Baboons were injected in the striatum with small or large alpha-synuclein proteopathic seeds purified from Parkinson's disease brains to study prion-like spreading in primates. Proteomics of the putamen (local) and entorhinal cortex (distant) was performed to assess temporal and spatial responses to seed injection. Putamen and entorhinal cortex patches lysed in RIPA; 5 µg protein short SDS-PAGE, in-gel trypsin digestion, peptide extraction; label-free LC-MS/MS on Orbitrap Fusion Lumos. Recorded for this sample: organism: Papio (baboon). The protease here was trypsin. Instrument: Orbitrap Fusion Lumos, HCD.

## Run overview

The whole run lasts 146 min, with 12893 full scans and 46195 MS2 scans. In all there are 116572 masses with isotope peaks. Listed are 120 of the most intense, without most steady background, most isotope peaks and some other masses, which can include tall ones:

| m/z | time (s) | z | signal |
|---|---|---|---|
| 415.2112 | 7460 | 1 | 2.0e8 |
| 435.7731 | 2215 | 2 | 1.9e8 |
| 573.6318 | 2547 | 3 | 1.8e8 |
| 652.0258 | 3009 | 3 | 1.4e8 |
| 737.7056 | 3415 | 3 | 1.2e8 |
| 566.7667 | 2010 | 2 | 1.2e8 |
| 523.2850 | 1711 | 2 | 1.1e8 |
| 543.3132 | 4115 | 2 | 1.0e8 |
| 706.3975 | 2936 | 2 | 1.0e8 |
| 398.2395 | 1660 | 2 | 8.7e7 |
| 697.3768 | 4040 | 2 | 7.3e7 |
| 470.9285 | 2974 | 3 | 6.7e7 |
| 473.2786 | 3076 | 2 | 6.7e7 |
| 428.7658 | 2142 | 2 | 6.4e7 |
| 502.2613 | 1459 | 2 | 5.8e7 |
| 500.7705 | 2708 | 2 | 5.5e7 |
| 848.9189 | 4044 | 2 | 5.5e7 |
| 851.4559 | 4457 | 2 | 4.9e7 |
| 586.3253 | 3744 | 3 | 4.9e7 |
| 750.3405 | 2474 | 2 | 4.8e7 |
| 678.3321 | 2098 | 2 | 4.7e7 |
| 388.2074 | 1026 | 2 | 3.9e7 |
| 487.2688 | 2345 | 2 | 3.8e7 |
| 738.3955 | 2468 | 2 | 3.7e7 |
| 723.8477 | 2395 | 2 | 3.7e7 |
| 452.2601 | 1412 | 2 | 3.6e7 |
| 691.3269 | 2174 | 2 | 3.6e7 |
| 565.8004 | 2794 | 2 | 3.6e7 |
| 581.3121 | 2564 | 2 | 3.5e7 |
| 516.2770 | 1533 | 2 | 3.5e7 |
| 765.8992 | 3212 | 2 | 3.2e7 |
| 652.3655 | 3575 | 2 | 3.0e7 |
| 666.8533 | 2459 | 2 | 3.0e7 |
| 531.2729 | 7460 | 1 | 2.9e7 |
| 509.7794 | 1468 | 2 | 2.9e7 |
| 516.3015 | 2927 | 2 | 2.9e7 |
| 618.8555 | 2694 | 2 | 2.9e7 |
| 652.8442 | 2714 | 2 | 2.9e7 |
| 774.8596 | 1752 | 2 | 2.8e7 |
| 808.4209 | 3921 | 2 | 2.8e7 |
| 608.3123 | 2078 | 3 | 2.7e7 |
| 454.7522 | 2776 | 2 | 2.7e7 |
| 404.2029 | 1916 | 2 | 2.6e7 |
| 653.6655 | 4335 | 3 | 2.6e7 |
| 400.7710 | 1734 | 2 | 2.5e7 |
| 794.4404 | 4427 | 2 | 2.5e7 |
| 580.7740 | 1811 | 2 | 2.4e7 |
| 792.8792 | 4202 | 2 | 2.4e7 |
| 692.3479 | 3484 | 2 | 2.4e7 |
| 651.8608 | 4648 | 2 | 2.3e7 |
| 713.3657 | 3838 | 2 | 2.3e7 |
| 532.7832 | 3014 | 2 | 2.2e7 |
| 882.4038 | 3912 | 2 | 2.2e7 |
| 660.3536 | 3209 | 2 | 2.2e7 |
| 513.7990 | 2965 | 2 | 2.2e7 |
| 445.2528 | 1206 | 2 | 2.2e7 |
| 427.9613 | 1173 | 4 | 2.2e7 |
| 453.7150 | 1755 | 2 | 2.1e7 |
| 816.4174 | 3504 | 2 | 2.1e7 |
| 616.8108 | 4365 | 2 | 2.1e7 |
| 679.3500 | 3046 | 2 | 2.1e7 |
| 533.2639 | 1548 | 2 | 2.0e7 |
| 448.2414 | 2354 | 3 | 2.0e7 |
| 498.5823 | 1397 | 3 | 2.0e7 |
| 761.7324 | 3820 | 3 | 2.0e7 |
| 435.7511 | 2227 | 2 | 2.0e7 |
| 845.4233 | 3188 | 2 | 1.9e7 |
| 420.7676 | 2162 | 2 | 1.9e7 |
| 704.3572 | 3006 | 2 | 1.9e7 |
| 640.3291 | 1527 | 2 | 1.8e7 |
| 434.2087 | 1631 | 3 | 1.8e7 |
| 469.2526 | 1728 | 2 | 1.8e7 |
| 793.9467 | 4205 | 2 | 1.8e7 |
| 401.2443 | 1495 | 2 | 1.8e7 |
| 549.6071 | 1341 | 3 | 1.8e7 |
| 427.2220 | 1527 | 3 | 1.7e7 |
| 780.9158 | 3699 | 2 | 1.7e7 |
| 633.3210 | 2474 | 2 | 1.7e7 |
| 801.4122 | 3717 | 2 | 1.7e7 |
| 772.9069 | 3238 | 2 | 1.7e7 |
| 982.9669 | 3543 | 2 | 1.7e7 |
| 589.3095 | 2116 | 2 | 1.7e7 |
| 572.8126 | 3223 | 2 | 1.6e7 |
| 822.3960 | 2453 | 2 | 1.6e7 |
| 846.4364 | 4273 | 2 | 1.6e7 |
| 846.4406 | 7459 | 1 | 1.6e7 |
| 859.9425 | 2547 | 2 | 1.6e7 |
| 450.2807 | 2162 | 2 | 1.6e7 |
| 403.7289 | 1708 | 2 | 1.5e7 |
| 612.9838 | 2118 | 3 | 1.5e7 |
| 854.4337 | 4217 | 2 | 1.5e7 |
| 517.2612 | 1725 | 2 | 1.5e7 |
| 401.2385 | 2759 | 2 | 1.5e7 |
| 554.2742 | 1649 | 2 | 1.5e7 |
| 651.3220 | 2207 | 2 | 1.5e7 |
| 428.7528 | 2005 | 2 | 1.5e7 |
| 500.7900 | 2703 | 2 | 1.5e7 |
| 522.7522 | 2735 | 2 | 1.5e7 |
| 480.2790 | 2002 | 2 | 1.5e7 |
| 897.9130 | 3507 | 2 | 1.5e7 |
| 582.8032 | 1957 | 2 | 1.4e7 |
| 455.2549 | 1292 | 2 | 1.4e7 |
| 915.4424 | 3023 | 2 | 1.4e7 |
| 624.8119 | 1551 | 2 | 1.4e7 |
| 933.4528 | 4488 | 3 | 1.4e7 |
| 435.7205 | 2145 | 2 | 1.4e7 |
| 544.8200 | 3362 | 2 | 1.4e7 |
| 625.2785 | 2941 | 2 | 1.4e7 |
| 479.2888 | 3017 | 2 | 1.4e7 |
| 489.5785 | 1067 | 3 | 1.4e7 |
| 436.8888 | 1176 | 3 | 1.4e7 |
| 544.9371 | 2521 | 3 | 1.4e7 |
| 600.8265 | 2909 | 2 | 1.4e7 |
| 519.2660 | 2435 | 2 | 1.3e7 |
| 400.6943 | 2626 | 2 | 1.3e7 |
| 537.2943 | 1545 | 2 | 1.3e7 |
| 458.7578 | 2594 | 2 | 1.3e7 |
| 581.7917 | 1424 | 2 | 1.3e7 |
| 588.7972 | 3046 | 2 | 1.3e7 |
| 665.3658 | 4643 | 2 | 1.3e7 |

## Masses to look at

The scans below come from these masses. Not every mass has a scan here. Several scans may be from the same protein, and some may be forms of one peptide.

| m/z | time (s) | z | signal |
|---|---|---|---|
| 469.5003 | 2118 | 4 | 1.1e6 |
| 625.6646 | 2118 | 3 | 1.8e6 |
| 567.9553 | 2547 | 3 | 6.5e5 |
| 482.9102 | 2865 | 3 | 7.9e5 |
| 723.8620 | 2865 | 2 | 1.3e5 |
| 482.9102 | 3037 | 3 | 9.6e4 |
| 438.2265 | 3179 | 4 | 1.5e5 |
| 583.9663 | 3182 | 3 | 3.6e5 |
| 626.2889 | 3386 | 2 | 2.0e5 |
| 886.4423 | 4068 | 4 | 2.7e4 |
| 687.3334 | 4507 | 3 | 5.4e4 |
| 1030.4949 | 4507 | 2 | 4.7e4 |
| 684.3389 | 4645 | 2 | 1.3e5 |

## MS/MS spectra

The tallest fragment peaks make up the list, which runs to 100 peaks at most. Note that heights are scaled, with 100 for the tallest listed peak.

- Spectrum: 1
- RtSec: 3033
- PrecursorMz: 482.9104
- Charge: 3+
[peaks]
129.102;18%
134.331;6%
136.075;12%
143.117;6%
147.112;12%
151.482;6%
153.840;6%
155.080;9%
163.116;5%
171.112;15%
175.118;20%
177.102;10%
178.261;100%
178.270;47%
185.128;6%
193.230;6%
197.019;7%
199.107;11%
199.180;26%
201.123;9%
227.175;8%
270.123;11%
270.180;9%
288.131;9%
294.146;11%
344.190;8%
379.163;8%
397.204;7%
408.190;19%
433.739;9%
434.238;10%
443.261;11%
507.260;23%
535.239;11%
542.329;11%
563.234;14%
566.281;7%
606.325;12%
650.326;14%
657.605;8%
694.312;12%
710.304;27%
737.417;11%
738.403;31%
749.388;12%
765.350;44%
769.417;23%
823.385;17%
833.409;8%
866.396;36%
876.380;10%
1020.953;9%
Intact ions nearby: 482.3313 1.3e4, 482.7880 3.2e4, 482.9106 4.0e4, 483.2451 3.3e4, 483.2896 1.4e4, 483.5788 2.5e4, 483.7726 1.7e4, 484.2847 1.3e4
Annotation: 147.112 -> y1; 294.146 -> y2; 408.190 -> y3; 507.260 -> y4; 606.325 -> y5; 433.739 -> y7^2+; 129.102 -> y1-H2O; 344.190 -> y3-CH4SO; 443.261 -> y4-CH4SO; 542.329 -> y5-CH4SO; 563.234 -> b4-H2O; 710.304 -> b5-H2O; 823.385 -> b6-H2O; 288.131 -> a2; 434.238 -> y7^2+ isotope
Putative IDs:
1. EWQHFLVVNM(ox)K (confidence 99%)

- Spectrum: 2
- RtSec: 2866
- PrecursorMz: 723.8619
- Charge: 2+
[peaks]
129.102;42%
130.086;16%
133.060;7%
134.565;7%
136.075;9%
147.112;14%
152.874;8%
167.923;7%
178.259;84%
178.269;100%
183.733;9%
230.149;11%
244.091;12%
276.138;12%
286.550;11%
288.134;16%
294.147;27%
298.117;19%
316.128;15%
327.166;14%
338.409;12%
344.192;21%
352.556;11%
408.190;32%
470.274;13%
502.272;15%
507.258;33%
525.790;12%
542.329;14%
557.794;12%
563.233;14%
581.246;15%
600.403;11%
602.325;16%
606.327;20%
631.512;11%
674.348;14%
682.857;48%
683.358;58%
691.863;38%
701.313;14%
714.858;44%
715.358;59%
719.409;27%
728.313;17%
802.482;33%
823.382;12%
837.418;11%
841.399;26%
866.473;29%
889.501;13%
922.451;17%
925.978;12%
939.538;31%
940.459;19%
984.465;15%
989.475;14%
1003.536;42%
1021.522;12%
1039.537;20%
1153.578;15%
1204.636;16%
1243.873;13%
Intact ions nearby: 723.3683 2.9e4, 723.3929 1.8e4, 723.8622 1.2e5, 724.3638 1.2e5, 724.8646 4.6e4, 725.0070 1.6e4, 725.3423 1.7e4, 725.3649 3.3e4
The same neutral mass as scan 1, in a different charge state, but 3 min earlier. Recurring here: that scan's y1, y2, y3, y4 and y5.
Annotation: 147.112 -> y1; 294.147 -> y2; 408.190 -> y3; 507.258 -> y4; 606.327 -> y5; 719.409 -> y6; 866.473 -> y7; 1003.536 -> y8; 502.272 -> y8^2+; 316.128 -> b2; 581.246 -> b4; 728.313 -> b5; 841.399 -> b6; 940.459 -> b7; 1039.537 -> b8; 1153.578 -> b9; 129.102 -> y1-H2O; 130.086 -> y1-NH3; 230.149 -> y2-CH4SO; 276.138 -> y2-H2O; 344.192 -> y3-CH4SO; 542.329 -> y5-CH4SO; 802.482 -> y7-CH4SO; 939.538 -> y8-CH4SO; 470.274 -> y8-CH4SO^2+; 298.117 -> b2-H2O; 563.233 -> b4-H2O; 823.382 -> b6-H2O; 922.451 -> b7-H2O; 1021.522 -> b8-H2O; 288.134 -> a2; 691.863 -> precursor-CH4SO^2+; 714.858 -> precursor-H2O^2+; 715.358 -> precursor-H2O^2+ isotope
Putative IDs:
1. EWQHFLVVNM(ox)K (confidence 99%)

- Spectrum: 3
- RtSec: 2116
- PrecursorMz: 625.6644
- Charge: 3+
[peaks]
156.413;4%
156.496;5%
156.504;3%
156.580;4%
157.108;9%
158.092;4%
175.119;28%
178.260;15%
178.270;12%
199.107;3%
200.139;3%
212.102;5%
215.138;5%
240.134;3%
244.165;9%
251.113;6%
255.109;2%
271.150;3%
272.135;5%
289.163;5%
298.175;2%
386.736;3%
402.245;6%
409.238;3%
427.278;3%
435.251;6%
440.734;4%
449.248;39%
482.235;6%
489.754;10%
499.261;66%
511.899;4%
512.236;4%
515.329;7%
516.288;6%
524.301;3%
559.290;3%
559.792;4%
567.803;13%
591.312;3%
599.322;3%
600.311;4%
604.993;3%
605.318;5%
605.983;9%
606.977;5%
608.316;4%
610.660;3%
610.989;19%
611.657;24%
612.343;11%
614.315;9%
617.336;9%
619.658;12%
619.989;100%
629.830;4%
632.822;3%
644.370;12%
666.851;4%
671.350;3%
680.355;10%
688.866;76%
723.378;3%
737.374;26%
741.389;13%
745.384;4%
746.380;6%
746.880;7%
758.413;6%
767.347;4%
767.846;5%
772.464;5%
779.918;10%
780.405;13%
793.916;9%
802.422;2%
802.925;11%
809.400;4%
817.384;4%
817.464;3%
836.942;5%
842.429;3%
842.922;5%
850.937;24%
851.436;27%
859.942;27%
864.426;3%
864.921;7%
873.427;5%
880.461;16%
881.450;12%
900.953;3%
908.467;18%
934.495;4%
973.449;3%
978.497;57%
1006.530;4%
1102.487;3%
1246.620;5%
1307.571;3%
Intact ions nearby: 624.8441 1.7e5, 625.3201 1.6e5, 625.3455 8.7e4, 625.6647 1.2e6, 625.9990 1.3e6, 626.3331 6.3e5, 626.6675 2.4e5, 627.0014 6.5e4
Annotation: 175.119 -> y1; 289.163 -> y2; 402.245 -> y3; 516.288 -> y4; 617.336 -> y5; 780.405 -> y6; 881.450 -> y7; 978.497 -> y8; 489.754 -> y8^2+; 567.803 -> y9^2+; 688.866 -> y11^2+; 746.380 -> y12^2+; 802.925 -> y13^2+; 859.942 -> y14^2+; 271.150 -> b2; 499.261 -> b4; 612.343 -> b5; 741.389 -> b6; 449.248 -> b7^2+; 629.830 -> b10^2+; 680.355 -> b11^2+; 737.374 -> b12^2+; 793.916 -> b13^2+; 850.937 -> b14^2+; 157.108 -> y1-H2O; 158.092 -> y1-NH3; 272.135 -> y2-NH3; 599.322 -> y5-H2O; 600.311 -> y5-NH3; 864.426 -> y7-NH3; 559.290 -> y9-NH3^2+; 1246.620 -> y10-NH3; 851.436 -> y14-NH3^2+; 482.235 -> b4-NH3; 723.378 -> b6-H2O; 880.461 -> b7-NH3; 440.734 -> b7-NH3^2+; 671.350 -> b11-H2O^2+; 842.429 -> b14-NH3^2+; 619.658 -> precursor-H2O^3+; 619.989 -> precursor-NH3^3+; 199.107 -> int PT; 559.792 -> y9-NH3^2+ isotope; 746.880 -> y12^2+ isotope
Putative IDs:
1. RNLDIERPTYTNLNR (confidence 99%)
Apparently also in the isolation window: KQEELTDEEKEIINR, charge 3, m/z 625.32; its peaks: 515.329 -> y4; 644.370 -> y5; 772.464 -> y6; 973.449 -> b8; 1102.487 -> b9

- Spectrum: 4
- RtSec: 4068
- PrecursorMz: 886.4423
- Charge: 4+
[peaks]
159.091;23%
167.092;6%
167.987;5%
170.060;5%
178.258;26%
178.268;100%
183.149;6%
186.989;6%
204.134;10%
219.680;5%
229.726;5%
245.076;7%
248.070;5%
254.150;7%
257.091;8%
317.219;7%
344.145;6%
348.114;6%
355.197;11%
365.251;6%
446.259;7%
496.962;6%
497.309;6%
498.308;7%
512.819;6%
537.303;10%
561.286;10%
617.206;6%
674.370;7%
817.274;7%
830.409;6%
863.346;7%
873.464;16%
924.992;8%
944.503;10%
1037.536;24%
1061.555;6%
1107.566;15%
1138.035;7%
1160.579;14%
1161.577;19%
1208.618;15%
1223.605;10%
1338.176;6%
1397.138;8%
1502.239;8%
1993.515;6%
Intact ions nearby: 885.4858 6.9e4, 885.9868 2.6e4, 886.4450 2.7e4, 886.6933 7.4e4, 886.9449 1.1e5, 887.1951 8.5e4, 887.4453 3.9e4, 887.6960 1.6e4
Annotation: 204.134 -> y2; 317.219 -> y3; 446.259 -> y4; 561.286 -> y5; 674.370 -> y6; 873.464 -> y9; 944.503 -> y10; 1107.566 -> y11; 1208.618 -> y12; 1037.536 -> y19^2+; 1223.605 -> y22^2+; 344.145 -> int EVD; 355.197 -> int SGPL; 159.091 -> imm. W
Putative IDs:
1. WSGPLSLQEVDEQPQHPLH(cam)VTYAGAALDELGK (confidence 20%)
2. WSGPLSLQEVDEQPQH(cam)PLHVTYAGAALDELGK (confidence 20%)
3. another sequence or form (confidence 60%)
The fragments leave the site open.

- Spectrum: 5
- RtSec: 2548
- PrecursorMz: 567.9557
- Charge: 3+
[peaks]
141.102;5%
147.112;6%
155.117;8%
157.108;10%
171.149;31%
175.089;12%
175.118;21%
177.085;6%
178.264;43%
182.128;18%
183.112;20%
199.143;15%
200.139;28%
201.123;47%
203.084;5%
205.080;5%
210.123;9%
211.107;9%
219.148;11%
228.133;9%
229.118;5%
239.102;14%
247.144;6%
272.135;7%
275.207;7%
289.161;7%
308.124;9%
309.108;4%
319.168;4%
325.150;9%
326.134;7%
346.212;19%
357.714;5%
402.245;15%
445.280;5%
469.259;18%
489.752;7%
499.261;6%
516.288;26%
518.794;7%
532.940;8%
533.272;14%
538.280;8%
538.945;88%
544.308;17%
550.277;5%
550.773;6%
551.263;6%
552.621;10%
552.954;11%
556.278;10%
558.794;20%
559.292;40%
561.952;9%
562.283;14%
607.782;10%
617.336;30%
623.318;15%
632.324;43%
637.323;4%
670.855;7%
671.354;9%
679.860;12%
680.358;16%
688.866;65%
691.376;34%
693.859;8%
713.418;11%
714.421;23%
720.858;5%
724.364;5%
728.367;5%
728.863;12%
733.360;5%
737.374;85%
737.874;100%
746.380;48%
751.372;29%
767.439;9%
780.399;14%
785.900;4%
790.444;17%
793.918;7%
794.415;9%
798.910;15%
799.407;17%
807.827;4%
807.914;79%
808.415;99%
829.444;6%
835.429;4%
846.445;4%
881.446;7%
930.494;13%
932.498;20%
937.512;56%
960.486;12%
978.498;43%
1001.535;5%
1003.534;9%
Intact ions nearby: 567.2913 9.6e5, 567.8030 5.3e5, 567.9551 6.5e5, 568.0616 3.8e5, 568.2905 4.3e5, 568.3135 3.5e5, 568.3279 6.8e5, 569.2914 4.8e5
Against scan 3, the neutral mass is about 173.13 Da lighter. Shared peaks include that scan's y4, y5, y6, y7, y8, y8^2+, y11^2+ and y12^2+. Moved by the same mass: scan 3's b4 to 326.134 (b3 here).
Annotation: 175.118 -> y1; 289.161 -> y2; 402.245 -> y3; 516.288 -> y4; 617.336 -> y5; 780.399 -> y6; 881.446 -> y7; 978.498 -> y8; 489.752 -> y8^2+; 632.324 -> y10^2+; 688.866 -> y11^2+; 746.380 -> y12^2+; 211.107 -> b2; 326.134 -> b3; 724.364 -> b6; 157.108 -> y1-H2O; 272.135 -> y2-NH3; 499.261 -> y4-NH3; 960.486 -> y8-H2O; 558.794 -> y9-H2O^2+; 559.292 -> y9-NH3^2+; 623.318 -> y10-H2O^2+; 679.860 -> y11-H2O^2+; 680.358 -> y11-NH3^2+; 737.374 -> y12-H2O^2+; 793.918 -> y13-H2O^2+; 794.415 -> y13-NH3^2+; 308.124 -> b3-H2O; 309.108 -> b3-NH3; 183.112 -> a2; 561.952 -> precursor-H2O^3+; 562.283 -> precursor-NH3^3+; 200.139 -> int NL-CO; 201.123 -> int LD-CO; 228.133 -> int NL; 229.118 -> int LD; 737.874 -> y12-H2O^2+ isotope
Putative IDs:
1. N(-nh3)LDIERPTYTNLNR (confidence 65%)
2. another sequence or form (confidence 35%)

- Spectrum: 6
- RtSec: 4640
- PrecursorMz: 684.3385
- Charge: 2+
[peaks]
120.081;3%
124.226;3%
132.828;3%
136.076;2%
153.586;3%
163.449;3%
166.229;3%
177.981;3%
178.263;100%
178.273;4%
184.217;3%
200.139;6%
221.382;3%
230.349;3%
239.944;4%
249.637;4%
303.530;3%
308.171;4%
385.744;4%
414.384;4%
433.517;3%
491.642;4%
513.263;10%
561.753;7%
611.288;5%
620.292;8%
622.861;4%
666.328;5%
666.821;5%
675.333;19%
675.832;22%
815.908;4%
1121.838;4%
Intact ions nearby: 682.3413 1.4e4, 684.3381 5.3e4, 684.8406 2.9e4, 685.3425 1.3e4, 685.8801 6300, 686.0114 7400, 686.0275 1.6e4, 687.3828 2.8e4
Annotation: 620.292 -> b6; 200.139 -> a2; 675.333 -> precursor-H2O^2+; 675.832 -> precursor-NH3^2+; 120.081 -> imm. F
Putative IDs:
1. QVSFTGKQGEMR (confidence 60%)
2. another sequence or form (confidence 40%)

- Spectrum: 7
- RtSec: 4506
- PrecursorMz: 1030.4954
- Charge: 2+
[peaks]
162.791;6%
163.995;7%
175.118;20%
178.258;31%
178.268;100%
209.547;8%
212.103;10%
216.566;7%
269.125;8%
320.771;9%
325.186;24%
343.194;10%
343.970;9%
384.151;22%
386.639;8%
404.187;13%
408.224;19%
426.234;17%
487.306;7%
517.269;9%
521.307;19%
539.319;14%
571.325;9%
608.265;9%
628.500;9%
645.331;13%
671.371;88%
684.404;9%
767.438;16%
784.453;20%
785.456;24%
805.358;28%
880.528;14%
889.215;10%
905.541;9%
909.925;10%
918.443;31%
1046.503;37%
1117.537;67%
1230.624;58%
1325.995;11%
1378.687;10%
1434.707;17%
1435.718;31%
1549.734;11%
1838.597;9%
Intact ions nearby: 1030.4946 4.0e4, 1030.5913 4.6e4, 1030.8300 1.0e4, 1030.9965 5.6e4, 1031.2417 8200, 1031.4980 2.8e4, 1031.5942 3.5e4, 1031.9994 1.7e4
Annotation: 175.118 -> y1; 404.187 -> y3; 517.269 -> y4; 645.331 -> y5; 805.358 -> y6; 918.443 -> y7; 1046.503 -> y8; 1117.537 -> y9; 1230.624 -> y10; 1434.707 -> y12; 1549.734 -> y13; 608.265 -> b6-H2O; 269.125 -> int GPN; 384.151 -> int GPND
Putative IDs:
1. EIGPNDGFLAQLC(cam)QLNDR (confidence 99%)

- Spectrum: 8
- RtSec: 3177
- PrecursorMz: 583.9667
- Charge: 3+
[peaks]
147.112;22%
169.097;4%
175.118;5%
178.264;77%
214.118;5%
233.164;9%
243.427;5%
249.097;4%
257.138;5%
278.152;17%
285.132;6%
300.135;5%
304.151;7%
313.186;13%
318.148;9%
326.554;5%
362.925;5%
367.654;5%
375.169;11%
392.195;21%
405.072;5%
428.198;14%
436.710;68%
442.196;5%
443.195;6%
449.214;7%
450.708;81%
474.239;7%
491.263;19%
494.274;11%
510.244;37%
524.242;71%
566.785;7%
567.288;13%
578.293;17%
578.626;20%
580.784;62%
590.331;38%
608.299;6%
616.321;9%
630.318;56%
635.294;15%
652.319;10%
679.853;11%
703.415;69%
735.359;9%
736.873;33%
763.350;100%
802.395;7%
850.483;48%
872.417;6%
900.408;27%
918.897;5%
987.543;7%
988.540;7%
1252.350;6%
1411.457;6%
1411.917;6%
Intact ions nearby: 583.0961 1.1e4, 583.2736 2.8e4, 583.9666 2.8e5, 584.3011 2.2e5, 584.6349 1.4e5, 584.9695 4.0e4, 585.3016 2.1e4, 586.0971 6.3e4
Annotation: 147.112 -> y1; 278.152 -> y2; 392.195 -> y3; 491.263 -> y4; 590.331 -> y5; 703.415 -> y6; 850.483 -> y7; 987.543 -> y8; 494.274 -> y8^2+; 449.214 -> b3; 635.294 -> b4; 318.148 -> b4^2+; 763.350 -> b5; 900.408 -> b6; 450.708 -> b6^2+; 524.242 -> b7^2+; 580.784 -> b8^2+; 630.318 -> b9^2+; 679.853 -> b10^2+; 736.873 -> b11^2+; 802.395 -> b12^2+; 375.169 -> y3-NH3; 474.239 -> y4-NH3; 442.196 -> b6-NH3^2+; 735.359 -> a5; 872.417 -> a6; 578.293 -> precursor-NH3^3+; 214.118 -> int VN; 257.138 -> int HF-CO; 285.132 -> int HF; 313.186 -> int VVN; 578.626 -> precursor-NH3^3+ isotope; 988.540 -> y8 isotope
Putative IDs:
1. YREWQHFLVVNMK (confidence 99%)

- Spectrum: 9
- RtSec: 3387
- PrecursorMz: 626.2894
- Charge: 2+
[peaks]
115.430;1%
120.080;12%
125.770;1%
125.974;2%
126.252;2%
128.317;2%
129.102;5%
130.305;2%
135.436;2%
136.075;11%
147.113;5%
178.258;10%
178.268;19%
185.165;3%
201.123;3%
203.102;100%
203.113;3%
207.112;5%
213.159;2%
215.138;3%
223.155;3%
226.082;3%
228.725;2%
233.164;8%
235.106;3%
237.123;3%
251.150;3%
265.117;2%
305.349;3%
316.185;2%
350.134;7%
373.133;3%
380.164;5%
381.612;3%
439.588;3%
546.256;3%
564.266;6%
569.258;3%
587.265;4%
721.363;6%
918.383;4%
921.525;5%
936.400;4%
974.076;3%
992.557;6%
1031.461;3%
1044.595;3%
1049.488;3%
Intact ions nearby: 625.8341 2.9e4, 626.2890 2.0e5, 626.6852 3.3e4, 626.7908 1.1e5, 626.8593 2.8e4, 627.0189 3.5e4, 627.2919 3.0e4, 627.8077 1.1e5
Annotation: 203.102 -> y2; 316.185 -> y3; 235.106 -> b2; 350.134 -> b3; 564.266 -> b5; 936.400 -> b8; 1049.488 -> b9; 546.256 -> b5-H2O; 918.383 -> b8-H2O; 1031.461 -> b9-H2O; 207.112 -> a2; 215.138 -> int LT; 373.133 -> int EDQ; 136.075 -> imm. Y
Putative IDs:
1. YADLTEDQLPS (confidence 99%)

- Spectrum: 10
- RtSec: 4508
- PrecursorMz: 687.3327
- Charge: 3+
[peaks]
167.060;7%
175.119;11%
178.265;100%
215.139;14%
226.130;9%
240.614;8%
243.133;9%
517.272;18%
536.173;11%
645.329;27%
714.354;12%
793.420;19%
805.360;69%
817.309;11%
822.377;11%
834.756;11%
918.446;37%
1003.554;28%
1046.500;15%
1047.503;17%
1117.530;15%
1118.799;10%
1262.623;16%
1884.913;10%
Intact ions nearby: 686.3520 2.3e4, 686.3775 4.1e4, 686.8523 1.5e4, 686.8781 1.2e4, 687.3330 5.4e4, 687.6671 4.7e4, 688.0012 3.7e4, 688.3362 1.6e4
Same neutral mass as scan 7, in a different charge state and at about the same time. The peaks in common include scan 7's y1, y4, y5, y6, y7, y8 and y9.
Annotation: 175.119 -> y1; 517.272 -> y4; 645.329 -> y5; 805.360 -> y6; 918.446 -> y7; 1046.500 -> y8; 1117.530 -> y9; 243.133 -> b2; 215.139 -> a2; 1047.503 -> y8 isotope
Putative IDs:
1. EIGPNDGFLAQLC(cam)QLNDR (confidence 90%)

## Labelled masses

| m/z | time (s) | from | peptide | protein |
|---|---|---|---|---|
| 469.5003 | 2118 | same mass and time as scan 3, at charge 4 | RNLDIERPTYTNLNR | Tubulin alpha chain (A0A096P3B3) |
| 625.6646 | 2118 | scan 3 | RNLDIERPTYTNLNR | Tubulin alpha chain (A0A096P3B3) |
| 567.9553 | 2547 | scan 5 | N(-nh3)LDIERPTYTNLNR (uncertain) | Tubulin alpha chain (A0A096P3B3), if the peptide is right |
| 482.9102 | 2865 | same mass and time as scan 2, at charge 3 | EWQHFLVVNM(ox)K | PEBP1 |
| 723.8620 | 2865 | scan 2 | EWQHFLVVNM(ox)K | PEBP1 |
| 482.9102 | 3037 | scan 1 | EWQHFLVVNM(ox)K | PEBP1 |
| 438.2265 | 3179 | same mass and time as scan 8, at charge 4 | YREWQHFLVVNMK | PEBP1 |
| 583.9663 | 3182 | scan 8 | YREWQHFLVVNMK | PEBP1 |
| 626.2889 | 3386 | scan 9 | YADLTEDQLPS | PGAM1 |
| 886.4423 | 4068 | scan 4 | WSGPLSLQEVDEQPQHPLH(cam)VTYAGAALDELGK (only a guess) | PEBP1, if the peptide is right |
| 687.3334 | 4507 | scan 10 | EIGPNDGFLAQLC(cam)QLNDR | DUSP3 |
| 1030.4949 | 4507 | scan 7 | EIGPNDGFLAQLC(cam)QLNDR | DUSP3 |
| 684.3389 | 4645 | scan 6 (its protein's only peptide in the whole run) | QVSFTGKQGEMR (uncertain) | SMC3, if the peptide is right (rests on one peptide) |

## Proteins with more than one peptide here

- Scans 1, 2 and 8: 2 peptides of Phosphatidylethanolamine-binding protein 1 (PEBP1, A0A2I3LVY0, Papio anubis). These scans cover residues 81-93 of its 187 residues. Scan 4 may belong here too.